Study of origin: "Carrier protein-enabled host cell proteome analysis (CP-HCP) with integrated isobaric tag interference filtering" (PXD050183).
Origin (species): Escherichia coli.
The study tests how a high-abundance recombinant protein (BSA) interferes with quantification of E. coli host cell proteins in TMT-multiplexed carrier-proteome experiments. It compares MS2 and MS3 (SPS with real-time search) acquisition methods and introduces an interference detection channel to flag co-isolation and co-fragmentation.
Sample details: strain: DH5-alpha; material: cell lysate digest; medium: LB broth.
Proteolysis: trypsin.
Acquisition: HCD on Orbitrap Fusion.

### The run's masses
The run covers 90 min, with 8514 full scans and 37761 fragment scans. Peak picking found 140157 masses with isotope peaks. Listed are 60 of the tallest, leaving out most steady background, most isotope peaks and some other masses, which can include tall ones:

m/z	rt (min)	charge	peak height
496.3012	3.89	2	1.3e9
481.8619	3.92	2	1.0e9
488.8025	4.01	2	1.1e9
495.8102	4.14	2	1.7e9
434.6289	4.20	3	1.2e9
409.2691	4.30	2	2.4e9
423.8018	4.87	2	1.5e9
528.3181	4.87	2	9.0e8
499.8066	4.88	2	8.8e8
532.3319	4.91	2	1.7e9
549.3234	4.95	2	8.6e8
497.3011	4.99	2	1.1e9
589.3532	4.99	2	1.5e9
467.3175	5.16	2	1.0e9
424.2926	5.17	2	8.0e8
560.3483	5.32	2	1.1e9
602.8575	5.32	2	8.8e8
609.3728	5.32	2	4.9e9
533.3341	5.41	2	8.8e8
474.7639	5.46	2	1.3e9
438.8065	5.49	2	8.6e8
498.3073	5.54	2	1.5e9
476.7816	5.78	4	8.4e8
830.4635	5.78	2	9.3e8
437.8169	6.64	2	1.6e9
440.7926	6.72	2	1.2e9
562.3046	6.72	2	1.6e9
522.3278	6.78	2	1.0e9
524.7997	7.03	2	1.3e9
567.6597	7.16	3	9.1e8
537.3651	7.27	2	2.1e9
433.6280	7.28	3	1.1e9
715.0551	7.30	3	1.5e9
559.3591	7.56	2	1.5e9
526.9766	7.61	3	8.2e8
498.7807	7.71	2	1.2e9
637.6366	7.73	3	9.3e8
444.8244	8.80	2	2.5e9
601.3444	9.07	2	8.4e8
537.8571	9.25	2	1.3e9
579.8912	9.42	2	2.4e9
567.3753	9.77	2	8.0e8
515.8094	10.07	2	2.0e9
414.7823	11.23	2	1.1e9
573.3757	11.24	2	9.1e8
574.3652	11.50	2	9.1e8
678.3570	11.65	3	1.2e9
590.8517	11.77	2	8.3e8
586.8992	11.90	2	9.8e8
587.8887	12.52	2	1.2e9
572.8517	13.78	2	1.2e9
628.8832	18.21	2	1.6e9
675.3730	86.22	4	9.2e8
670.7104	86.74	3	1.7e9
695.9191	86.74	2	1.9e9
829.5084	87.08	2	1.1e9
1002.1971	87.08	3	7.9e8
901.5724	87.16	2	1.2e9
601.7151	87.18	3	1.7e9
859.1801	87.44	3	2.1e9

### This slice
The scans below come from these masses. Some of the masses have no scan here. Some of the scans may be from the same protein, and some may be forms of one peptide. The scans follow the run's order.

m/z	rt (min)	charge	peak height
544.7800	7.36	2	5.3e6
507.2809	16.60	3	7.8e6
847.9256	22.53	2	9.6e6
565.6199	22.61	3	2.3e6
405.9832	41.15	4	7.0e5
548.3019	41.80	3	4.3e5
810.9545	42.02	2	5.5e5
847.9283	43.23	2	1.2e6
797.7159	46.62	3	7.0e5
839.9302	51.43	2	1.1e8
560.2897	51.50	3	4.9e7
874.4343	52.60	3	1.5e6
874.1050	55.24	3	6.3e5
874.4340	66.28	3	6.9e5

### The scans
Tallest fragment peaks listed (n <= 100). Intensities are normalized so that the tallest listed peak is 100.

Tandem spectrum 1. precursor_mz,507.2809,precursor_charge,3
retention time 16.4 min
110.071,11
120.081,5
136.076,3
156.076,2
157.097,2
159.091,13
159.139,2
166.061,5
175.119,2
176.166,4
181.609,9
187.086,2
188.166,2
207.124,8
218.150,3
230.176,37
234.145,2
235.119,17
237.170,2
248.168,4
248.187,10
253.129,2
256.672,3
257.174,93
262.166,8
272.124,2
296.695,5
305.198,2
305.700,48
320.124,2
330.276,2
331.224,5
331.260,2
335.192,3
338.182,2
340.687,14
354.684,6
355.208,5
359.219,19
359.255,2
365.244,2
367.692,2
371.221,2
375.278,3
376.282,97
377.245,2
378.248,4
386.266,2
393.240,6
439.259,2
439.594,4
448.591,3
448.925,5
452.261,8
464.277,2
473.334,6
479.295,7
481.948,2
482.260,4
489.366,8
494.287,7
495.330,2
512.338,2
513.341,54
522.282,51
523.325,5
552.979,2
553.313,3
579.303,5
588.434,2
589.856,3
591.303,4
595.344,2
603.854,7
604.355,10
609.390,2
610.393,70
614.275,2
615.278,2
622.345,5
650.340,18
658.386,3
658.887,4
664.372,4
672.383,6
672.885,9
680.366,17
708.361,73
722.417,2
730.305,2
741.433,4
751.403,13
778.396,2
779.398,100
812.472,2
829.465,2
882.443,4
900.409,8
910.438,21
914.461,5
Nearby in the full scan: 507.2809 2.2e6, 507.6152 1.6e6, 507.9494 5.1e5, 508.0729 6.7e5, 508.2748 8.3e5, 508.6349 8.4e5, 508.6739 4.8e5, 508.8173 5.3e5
Leading candidate: (+229.16)-EYWAMPHK(+229.16)
Probability: 99%
Other candidates: none close
Peaks accounted for: 110.071 -> immonium H | 136.076 -> immonium Y | 159.091 -> immonium W | 257.174 -> y2++ | 305.700 -> y3++ | 331.224 -> a1 | 359.219 -> b1 | 359.255 -> y1-NH3 | 371.221 -> y4++ | 376.282 -> y1 | 494.287 -> a2 | 495.330 -> y2-H2O | 513.341 -> y2 | 522.282 -> b2 | 610.393 -> y3 | 680.366 -> a3 | 708.361 -> b3 | 741.433 -> y4 | 751.403 -> a4 | 779.398 -> b4 | 812.472 -> y5 | 882.443 -> a5 | 910.438 -> b5

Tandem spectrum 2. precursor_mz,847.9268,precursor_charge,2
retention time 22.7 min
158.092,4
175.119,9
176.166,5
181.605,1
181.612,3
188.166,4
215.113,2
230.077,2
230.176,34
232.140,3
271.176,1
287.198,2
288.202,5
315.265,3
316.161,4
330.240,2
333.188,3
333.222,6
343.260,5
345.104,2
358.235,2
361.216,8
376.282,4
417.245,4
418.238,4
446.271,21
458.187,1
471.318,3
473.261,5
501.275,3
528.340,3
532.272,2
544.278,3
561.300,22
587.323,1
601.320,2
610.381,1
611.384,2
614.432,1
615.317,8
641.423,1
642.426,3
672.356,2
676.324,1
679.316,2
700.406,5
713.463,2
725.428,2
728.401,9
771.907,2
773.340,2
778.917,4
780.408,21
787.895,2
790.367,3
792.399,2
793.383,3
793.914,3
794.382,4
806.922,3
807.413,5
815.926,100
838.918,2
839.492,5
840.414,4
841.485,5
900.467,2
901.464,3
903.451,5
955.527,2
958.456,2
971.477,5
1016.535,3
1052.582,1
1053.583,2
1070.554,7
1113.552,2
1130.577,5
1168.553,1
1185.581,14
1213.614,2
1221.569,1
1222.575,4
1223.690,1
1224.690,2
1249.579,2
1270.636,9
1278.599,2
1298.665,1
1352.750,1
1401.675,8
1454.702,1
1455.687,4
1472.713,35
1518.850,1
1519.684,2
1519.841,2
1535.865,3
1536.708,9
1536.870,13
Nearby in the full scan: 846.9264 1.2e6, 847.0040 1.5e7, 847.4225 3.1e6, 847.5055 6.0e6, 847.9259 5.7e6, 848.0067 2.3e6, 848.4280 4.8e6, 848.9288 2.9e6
Leading candidate: (+229.16)-MGM(+15.99)NIINDDITGR
Probability: 98%
Other candidates: none close
Peaks accounted for: 158.092 -> y1-NH3 | 175.119 -> y1 | 215.113 -> y2-NH3 | 232.140 -> y2 | 316.161 -> y3-NH3 | 333.188 -> y3 | 345.104 -> internal NDD | 446.271 -> y4 | 458.187 -> internal INDD | 561.300 -> y5 | 676.324 -> y6 | 679.316 -> b4 | 773.340 -> y7-NH3 | 790.367 -> y7 | 792.399 -> b5 | 815.926 -> precursor-CH4SO++ | 838.918 -> precursor-H2O++ | 841.485 -> b6-CH4SO | 903.451 -> y8 | 955.527 -> b7-CH4SO | 1016.535 -> y9 | 1070.554 -> b8-CH4SO | 1113.552 -> y10-NH3 | 1130.577 -> y10 | 1185.581 -> b9-CH4SO | 1213.614 -> y11-CH4SO | 1249.579 -> b9 | 1270.636 -> y12-CH4SO | 1298.665 -> b10-CH4SO

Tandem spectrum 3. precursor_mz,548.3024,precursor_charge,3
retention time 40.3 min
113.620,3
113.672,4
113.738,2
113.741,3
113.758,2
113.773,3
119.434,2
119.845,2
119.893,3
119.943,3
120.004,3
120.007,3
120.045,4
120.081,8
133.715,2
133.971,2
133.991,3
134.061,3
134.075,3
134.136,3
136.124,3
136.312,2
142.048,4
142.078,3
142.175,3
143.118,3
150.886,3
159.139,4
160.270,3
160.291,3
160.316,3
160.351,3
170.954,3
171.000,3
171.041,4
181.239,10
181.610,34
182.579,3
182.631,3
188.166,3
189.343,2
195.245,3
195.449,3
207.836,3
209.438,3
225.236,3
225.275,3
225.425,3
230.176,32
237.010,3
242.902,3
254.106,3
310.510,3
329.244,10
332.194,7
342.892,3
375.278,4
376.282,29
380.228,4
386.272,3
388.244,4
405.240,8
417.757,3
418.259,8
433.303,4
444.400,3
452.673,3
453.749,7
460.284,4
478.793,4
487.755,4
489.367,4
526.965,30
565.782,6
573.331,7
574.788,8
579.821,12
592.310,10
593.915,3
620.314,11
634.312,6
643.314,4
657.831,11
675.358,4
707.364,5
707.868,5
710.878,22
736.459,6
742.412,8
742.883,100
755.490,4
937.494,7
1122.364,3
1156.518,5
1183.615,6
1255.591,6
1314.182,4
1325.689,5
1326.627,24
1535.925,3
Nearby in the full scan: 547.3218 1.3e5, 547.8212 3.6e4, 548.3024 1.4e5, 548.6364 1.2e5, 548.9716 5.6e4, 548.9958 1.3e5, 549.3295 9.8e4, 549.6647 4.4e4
Leading candidate: no reliable match

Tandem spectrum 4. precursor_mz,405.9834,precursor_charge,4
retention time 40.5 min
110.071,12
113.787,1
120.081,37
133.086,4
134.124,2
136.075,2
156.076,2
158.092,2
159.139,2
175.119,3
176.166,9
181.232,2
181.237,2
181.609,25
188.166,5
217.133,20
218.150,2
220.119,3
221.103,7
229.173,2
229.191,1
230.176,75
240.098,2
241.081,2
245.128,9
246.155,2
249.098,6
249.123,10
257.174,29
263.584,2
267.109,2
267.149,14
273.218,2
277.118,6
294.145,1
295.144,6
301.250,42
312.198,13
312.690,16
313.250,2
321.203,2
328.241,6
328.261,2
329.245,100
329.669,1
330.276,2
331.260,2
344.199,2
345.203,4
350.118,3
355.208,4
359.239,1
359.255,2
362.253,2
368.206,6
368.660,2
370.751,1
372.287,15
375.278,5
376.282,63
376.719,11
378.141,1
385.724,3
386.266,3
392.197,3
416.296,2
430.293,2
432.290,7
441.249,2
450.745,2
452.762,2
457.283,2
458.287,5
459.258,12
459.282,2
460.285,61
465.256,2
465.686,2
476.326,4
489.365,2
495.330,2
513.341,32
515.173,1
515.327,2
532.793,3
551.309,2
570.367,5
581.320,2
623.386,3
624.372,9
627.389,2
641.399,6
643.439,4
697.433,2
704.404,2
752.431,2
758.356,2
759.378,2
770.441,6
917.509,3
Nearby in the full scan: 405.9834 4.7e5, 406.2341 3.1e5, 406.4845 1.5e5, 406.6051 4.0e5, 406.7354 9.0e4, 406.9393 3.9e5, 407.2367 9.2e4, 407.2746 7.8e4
Leading candidate: (+229.16)-VMPFFEQHK(+229.16)
Probability: 99%
Other candidates: none close
Peaks accounted for: 110.071 -> immonium H | 120.081 -> immonium F | 217.133 -> internal PF-CO | 245.128 -> internal PF | 249.123 -> internal FE-CO | 257.174 -> y2++ | 267.149 -> internal FF-CO | 277.118 -> internal FE | 295.144 -> internal FF | 301.250 -> a1 | 312.690 -> y3-NH3++ | 321.203 -> y3++ | 329.245 -> b1 | 359.255 -> y1-NH3 | 376.282 -> y1 | 376.719 -> y4-H2O++ | 385.724 -> y4++ | 392.197 -> internal PFF | 432.290 -> a2 | 450.745 -> y5-NH3++ | 459.258 -> y5++ | 460.285 -> b2 | 495.330 -> y2-H2O | 513.341 -> y2 | 532.793 -> y6++ | 581.320 -> y7++ | 623.386 -> y3-H2O | 624.372 -> y3-NH3 | 641.399 -> y3 | 704.404 -> b4 | 752.431 -> y4-H2O | 770.441 -> y4 | 917.509 -> y5

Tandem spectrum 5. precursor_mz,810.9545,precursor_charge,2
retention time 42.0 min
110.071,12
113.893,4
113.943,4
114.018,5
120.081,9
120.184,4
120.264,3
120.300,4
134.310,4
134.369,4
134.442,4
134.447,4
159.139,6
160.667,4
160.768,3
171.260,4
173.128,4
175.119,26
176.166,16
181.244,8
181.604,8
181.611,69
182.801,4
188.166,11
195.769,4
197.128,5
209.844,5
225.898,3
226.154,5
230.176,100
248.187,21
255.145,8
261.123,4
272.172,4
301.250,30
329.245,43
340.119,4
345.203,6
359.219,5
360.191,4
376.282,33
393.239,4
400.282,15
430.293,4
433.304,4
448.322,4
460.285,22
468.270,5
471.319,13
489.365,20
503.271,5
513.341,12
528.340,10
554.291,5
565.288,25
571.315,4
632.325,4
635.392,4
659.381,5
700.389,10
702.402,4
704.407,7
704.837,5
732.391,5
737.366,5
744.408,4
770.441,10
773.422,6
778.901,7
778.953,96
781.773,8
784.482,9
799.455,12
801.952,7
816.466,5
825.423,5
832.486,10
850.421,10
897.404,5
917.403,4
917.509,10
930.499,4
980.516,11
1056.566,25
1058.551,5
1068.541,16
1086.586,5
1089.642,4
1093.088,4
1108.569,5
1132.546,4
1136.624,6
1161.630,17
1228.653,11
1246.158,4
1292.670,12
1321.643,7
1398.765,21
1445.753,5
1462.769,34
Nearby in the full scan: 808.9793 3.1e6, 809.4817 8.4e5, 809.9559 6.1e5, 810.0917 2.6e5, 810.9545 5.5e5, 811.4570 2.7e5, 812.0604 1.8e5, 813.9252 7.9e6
Same neutral mass as scan 4, at another charge, but 2 min later. The peaks in common include that scan's b1, b2, b4, y1, y2, y4 and y5.
Leading candidate: (+229.16)-VMPFFEQHK(+229.16)
Probability: 99%
Other candidates: none close
Peaks accounted for: 110.071 -> immonium H | 120.081 -> immonium F | 301.250 -> a1 | 329.245 -> b1 | 376.282 -> y1 | 460.285 -> b2 | 513.341 -> y2 | 704.407 -> b4 | 770.441 -> y4 | 801.952 -> precursor-H2O++ | 917.509 -> y5 | 980.516 -> b6 | 1108.569 -> b7 | 1161.630 -> y7 | 1292.670 -> y8

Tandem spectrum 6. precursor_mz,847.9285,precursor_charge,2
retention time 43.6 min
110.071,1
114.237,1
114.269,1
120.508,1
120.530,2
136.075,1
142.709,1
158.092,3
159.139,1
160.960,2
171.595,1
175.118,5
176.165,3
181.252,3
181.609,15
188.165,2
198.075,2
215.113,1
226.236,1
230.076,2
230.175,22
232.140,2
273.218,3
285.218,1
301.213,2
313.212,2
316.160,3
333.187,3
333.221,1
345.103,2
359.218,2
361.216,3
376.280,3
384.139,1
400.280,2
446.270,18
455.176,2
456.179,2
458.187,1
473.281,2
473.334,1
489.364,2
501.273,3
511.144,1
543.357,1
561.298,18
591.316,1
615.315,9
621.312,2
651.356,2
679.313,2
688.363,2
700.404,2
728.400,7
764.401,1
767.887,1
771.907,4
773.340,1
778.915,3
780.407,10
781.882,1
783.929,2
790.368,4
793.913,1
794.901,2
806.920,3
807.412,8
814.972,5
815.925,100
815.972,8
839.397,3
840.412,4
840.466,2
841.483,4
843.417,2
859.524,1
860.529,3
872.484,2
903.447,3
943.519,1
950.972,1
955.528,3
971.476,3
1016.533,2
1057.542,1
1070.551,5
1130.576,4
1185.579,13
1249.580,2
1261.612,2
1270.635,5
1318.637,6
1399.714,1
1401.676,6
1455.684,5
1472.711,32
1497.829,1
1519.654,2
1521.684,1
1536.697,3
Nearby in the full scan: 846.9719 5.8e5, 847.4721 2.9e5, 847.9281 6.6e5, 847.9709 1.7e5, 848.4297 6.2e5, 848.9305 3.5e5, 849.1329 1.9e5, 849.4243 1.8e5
Same precursor as scan 2, but 21 min later. A modification may sit on another residue here, which would move the fragments between the two sites. Shared peaks include that scan's y2, y3, y4, y5, y7, y8, y9 and y10.
Leading candidate: (+229.16)-M(+15.99)GMNIINDDITGR
Probability: 98%
Other candidates: none close
Peaks accounted for: 158.092 -> y1-NH3 | 175.118 -> y1 | 215.113 -> y2-NH3 | 232.140 -> y2 | 316.160 -> y3-NH3 | 333.187 -> y3 | 446.270 -> y4 | 561.298 -> y5 | 679.313 -> b4 | 773.340 -> y7-NH3 | 790.368 -> y7 | 815.925 -> precursor-CH4SO++ | 841.483 -> b6-CH4SO | 903.447 -> y8 | 1016.533 -> y9 | 1070.551 -> b8-CH4SO | 1130.576 -> y10 | 1185.579 -> b9-CH4SO | 1249.580 -> b9 | 1261.612 -> y11 | 1318.637 -> y12

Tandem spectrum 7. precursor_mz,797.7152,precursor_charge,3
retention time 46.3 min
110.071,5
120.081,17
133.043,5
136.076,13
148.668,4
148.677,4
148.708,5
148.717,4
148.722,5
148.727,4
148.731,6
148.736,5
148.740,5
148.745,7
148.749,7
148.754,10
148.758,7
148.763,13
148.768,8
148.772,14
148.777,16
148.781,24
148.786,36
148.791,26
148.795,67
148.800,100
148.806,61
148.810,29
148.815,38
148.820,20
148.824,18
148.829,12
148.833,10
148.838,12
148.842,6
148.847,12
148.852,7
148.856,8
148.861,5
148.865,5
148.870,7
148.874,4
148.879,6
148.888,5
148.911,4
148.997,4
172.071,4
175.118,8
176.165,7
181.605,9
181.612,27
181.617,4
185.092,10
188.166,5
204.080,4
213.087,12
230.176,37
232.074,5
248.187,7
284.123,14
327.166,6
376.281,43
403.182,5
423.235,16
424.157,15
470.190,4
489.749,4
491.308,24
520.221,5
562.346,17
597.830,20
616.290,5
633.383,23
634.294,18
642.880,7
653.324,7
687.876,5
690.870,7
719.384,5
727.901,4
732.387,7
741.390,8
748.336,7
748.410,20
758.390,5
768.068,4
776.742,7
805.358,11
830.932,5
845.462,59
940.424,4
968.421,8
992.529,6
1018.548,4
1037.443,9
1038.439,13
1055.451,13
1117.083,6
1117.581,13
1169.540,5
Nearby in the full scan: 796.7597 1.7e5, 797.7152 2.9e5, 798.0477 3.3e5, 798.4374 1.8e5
Leading candidate: HGDNPLNGYSIC(+57.02)AFPDAADK(+229.16)
Probability: 99%
Other candidates: none close
Peaks accounted for: 110.071 -> immonium H | 120.081 -> immonium F | 133.043 -> immonium C(cam) | 136.076 -> immonium Y | 284.123 -> internal PDA | 376.281 -> y1 | 403.182 -> b8++ | 423.235 -> y6++ | 424.157 -> b4 | 470.190 -> internal PDAAD | 491.308 -> y2 | 562.346 -> y3 | 616.290 -> b6-H2O | 633.383 -> y4 | 634.294 -> b6 | 748.336 -> b7 | 748.410 -> y5 | 805.358 -> b8 | 845.462 -> y6 | 968.421 -> b9 | 992.529 -> y7 | 1037.443 -> b10-H2O | 1038.439 -> b10-NH3 | 1055.451 -> b10

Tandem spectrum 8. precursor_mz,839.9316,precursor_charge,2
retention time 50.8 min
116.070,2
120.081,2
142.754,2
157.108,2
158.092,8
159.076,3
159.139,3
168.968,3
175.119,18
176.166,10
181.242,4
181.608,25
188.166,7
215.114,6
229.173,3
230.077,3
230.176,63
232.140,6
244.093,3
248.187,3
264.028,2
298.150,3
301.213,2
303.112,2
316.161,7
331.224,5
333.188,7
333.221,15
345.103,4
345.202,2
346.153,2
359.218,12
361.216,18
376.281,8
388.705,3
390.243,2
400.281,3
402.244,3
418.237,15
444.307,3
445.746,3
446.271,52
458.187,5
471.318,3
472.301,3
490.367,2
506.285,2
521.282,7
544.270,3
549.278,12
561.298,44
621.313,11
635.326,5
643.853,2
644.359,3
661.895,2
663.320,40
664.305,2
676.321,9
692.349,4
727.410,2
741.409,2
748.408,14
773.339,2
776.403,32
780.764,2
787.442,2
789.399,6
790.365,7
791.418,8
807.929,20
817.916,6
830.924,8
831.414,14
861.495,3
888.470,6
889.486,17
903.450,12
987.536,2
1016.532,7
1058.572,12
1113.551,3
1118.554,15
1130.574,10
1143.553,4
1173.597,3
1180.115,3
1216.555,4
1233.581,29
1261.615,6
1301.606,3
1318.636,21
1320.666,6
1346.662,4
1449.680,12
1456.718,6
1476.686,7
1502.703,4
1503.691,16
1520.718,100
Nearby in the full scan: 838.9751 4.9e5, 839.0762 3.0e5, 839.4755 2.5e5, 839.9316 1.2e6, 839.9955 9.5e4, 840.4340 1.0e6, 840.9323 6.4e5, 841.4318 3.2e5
Relative to scan 2, this peptide measures about 15.99 Da lighter. Shared peaks include that scan's y3, y4, y5, y6, y7, y8, y9 and y10. Moved by the same mass: that scan's b4 to 663.320, b5 to 776.403, b9 to 1233.581.
Leading candidate: (+229.16)-MGMNIINDDITGR
Probability: 99%
Other candidates: none close
Peaks accounted for: 157.108 -> y1-H2O | 158.092 -> y1-NH3 | 159.076 -> internal TG | 175.119 -> y1 | 215.114 -> y2-NH3 | 230.077 -> internal ND | 232.140 -> y2 | 303.112 -> internal GMN | 316.161 -> y3-NH3 | 333.188 -> y3 | 333.221 -> a1 | 345.103 -> internal NDD | 361.216 -> b1 | 390.243 -> a2 | 418.237 -> b2 | 446.271 -> y4 | 458.187 -> internal INDD | 521.282 -> a3 | 544.270 -> y5-NH3 | 549.278 -> b3 | 561.298 -> y5 | 663.320 -> b4 | 676.321 -> y6 | 748.408 -> a5 | 773.339 -> y7-NH3 | 776.403 -> b5 | 790.365 -> y7 | 830.924 -> precursor-H2O++ | 831.414 -> precursor-NH3++ | 889.486 -> b6 | 903.450 -> y8 | 1016.532 -> y9 | 1113.551 -> y10-NH3 | 1118.554 -> b8 | 1130.574 -> y10 | 1216.555 -> b9-NH3 | 1233.581 -> b9 | 1261.615 -> y11 | 1301.606 -> y12-NH3 | 1318.636 -> y12 | 1346.662 -> b10

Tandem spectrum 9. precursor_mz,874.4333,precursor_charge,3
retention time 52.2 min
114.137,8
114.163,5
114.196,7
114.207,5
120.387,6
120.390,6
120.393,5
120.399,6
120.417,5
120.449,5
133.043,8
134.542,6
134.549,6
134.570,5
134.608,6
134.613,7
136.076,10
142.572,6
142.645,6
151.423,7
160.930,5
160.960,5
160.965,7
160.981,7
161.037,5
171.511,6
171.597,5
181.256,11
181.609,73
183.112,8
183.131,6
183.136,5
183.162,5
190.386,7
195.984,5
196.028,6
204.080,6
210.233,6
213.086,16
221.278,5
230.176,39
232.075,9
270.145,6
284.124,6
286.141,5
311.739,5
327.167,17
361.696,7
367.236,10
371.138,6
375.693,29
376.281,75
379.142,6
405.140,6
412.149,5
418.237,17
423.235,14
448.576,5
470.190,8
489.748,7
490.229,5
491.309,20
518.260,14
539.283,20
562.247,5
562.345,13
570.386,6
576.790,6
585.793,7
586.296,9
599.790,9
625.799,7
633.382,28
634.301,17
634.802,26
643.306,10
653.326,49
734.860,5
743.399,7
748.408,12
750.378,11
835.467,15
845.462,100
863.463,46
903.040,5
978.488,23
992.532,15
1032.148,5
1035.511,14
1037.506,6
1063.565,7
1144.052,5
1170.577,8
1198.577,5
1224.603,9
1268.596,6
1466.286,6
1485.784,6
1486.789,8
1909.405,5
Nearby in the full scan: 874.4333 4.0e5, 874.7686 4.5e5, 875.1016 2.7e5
Compared with scan 7, the neutral mass is about 230.15 Da heavier. Shared peaks include that scan's y1, y2, y3, y4, y5, y6, y6++ and y7. Shifted by that mass, divided by the ion's charge: scan 7's b7 to 978.488, b8 to 1035.511, b8++ to 518.260, b9 to 1198.577.
Leading candidate: (+229.16)-HGDNPLN(+0.98)GYSIC(+57.02)AFPDAADK(+229.16)
Probability: 99%
Other candidates: none close
Peaks accounted for: 133.043 -> immonium C(cam) | 136.076 -> immonium Y | 204.080 -> internal C(+57.02)A-CO | 213.086 -> internal PD | 232.075 -> internal C(+57.02)A | 270.145 -> b3++ | 284.124 -> internal PDA | 286.141 -> internal LN(+0.98)G | 327.167 -> b4++ | 367.236 -> b1 | 375.693 -> b5++ | 376.281 -> y1 | 423.235 -> y6++ | 470.190 -> internal PDAAD | 489.748 -> b7++ | 491.309 -> y2 | 518.260 -> b8++ | 539.283 -> b3 | 562.345 -> y3 | 599.790 -> b9++ | 633.382 -> y4 | 634.301 -> b10-H2O++ | 634.802 -> b10-NH3++ | 643.306 -> b10++ | 653.326 -> b4 | 748.408 -> y5 | 750.378 -> b5 | 835.467 -> a6 | 845.462 -> y6 | 863.463 -> b6 | 978.488 -> b7 | 992.532 -> y7 | 1035.511 -> b8 | 1063.565 -> y8 | 1170.577 -> a9 | 1198.577 -> b9 | 1268.596 -> b10-NH3

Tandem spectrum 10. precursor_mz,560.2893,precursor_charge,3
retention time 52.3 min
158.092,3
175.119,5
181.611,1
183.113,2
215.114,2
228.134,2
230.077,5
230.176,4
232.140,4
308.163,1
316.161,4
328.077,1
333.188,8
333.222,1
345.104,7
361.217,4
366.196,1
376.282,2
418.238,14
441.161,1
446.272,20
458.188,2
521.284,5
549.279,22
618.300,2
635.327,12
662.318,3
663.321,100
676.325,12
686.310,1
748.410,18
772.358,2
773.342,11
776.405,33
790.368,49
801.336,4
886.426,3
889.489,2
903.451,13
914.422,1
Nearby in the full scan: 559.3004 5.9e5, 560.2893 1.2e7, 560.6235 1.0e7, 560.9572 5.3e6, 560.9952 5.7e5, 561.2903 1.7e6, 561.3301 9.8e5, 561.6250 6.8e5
The same neutral mass as scan 8, in a different charge state, but 2 min later. Recurring here: that scan's b6, y1, y2, y3, y4, y6, y7 and y8.
Leading candidate: (+229.16)-MGMNIINDDITGR
Probability: 99%
Other candidates: none close
Peaks accounted for: 158.092 -> y1-NH3 | 175.119 -> y1 | 215.114 -> y2-NH3 | 228.134 -> internal NI | 230.077 -> internal ND | 232.140 -> y2 | 316.161 -> y3-NH3 | 333.188 -> y3 | 345.104 -> internal NDD | 446.272 -> y4 | 458.188 -> internal INDD | 663.321 -> b4 | 676.325 -> y6 | 772.358 -> y7-H2O | 773.342 -> y7-NH3 | 776.405 -> b5 | 790.368 -> y7 | 886.426 -> y8-NH3 | 889.489 -> b6 | 903.451 -> y8

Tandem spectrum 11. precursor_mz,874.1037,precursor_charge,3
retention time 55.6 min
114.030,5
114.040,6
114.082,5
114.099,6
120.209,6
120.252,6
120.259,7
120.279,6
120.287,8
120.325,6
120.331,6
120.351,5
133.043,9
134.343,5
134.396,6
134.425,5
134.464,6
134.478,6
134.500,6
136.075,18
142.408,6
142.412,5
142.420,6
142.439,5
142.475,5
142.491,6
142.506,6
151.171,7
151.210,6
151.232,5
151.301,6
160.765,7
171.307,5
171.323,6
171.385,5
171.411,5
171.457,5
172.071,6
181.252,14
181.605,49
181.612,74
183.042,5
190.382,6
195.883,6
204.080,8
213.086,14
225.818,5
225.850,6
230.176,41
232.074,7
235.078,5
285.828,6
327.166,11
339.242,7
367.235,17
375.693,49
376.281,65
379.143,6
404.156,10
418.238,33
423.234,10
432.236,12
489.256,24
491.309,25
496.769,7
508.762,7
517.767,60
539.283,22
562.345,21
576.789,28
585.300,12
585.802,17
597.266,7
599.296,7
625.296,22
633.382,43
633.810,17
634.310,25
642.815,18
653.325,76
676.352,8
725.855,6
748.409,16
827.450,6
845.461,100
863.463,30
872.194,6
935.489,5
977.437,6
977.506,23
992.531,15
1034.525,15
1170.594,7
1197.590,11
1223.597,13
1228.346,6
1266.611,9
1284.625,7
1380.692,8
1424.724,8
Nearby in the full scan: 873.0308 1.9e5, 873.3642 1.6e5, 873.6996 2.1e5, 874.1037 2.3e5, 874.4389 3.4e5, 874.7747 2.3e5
Compared with scan 7, the neutral mass is about 229.17 Da heavier. The peaks in common include scan 7's y1, y2, y3, y4, y5, y6, y6++ and y7. Moved by the same mass, divided by the ion's charge: scan 7's b4 to 653.325, b6 to 863.463, b7 to 977.506, b8 to 1034.525, b8++ to 517.767.
Leading candidate: (+229.16)-HGDNPLNGYSIC(+57.02)AFPDAADK(+229.16)
Probability: 99%
Other candidates: none close
Peaks accounted for: 133.043 -> immonium C(cam) | 136.075 -> immonium Y | 172.071 -> internal NG | 204.080 -> internal C(+57.02)A-CO | 213.086 -> internal PD | 232.074 -> internal C(+57.02)A | 327.166 -> b4++ | 367.235 -> b1 | 375.693 -> b5++ | 376.281 -> y1 | 379.143 -> internal C(+57.02)AF | 423.234 -> y6++ | 432.236 -> b6++ | 489.256 -> b7++ | 491.309 -> y2 | 496.769 -> y7++ | 508.762 -> b8-H2O++ | 517.767 -> b8++ | 539.283 -> b3 | 562.345 -> y3 | 599.296 -> b9++ | 633.382 -> y4 | 633.810 -> b10-H2O++ | 634.310 -> b10-H2O++ isotope | 642.815 -> b10++ | 653.325 -> b4 | 748.409 -> y5 | 827.450 -> y6-H2O | 845.461 -> y6 | 863.463 -> b6 | 977.506 -> b7 | 992.531 -> y7 | 1034.525 -> b8 | 1197.590 -> b9 | 1223.597 -> y9 | 1266.611 -> b10-H2O | 1284.625 -> b10 | 1380.692 -> b11-NH3

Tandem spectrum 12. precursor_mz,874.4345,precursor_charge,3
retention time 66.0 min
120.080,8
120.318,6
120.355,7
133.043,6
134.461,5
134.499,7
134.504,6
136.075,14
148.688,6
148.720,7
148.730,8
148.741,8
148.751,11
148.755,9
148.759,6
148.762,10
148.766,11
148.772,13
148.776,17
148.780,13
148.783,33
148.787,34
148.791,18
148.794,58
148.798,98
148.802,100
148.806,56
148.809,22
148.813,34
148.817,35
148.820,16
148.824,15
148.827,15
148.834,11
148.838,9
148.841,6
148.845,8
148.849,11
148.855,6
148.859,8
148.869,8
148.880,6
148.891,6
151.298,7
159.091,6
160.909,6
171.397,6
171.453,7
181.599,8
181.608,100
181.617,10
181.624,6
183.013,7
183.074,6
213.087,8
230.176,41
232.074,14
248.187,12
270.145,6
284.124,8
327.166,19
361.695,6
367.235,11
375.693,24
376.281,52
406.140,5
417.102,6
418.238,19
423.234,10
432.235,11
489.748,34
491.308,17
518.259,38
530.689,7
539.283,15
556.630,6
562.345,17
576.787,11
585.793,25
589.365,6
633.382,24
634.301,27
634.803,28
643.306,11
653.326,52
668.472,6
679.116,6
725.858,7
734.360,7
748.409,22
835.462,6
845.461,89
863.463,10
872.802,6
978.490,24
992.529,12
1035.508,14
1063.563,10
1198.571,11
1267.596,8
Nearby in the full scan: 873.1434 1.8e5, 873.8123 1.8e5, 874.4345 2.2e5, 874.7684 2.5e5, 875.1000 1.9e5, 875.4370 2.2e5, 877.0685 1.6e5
Same precursor as scan 9, but 14 min later. Shared peaks include that scan's y2, y3, y4, y5, y6, y6++, y7 and y8.
Leading candidate: (+229.16)-HGDNPLN(+0.98)GYSIC(+57.02)AFPDAADK(+229.16)
Probability: 99%
Other candidates: none close
Peaks accounted for: 120.080 -> immonium F | 133.043 -> immonium C(cam) | 136.075 -> immonium Y | 270.145 -> b3++ | 284.124 -> internal PDA | 327.166 -> b4++ | 367.235 -> b1 | 375.693 -> b5++ | 376.281 -> y1 | 423.234 -> y6++ | 432.235 -> b6++ | 489.748 -> b7++ | 491.308 -> y2 | 518.259 -> b8++ | 539.283 -> b3 | 562.345 -> y3 | 633.382 -> y4 | 634.301 -> b10-H2O++ | 634.803 -> b10-NH3++ | 643.306 -> b10++ | 653.326 -> b4 | 748.409 -> y5 | 835.462 -> a6 | 845.461 -> y6 | 863.463 -> b6 | 978.490 -> b7 | 992.529 -> y7 | 1035.508 -> b8 | 1063.563 -> y8 | 1198.571 -> b9 | 1267.596 -> b10-H2O

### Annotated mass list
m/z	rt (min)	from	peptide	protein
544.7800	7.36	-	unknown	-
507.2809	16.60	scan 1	(+229.16)-EYWAMPHK(+229.16)	hchA
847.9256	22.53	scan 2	(+229.16)-MGM(+15.99)NIINDDITGR	hchA
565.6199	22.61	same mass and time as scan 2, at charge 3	(+229.16)-MGM(+15.99)NIINDDITGR	hchA
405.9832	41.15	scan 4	(+229.16)-VMPFFEQHK(+229.16)	hchA
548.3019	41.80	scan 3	unknown	-
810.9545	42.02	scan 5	(+229.16)-VMPFFEQHK(+229.16)	hchA
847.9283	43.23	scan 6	(+229.16)-M(+15.99)GMNIINDDITGR	hchA
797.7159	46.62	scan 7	HGDNPLNGYSIC(+57.02)AFPDAADK(+229.16)	hchA
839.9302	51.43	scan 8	(+229.16)-MGMNIINDDITGR	hchA
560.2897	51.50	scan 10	(+229.16)-MGMNIINDDITGR	hchA
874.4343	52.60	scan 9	(+229.16)-HGDNPLN(+0.98)GYSIC(+57.02)AFPDAADK(+229.16)	hchA
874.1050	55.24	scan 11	(+229.16)-HGDNPLNGYSIC(+57.02)AFPDAADK(+229.16)	hchA
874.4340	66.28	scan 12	(+229.16)-HGDNPLN(+0.98)GYSIC(+57.02)AFPDAADK(+229.16)	hchA

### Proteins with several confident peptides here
- Scans 1, 2, 4, 5, 6, 7, 8, 9, 10, 11 and 12: 4 peptides of Protein/nucleic acid deglycase 1 (hchA, P31658). These scans cover residues 105-112, 116-124, 196-215 and 238-250 of its 283 residues.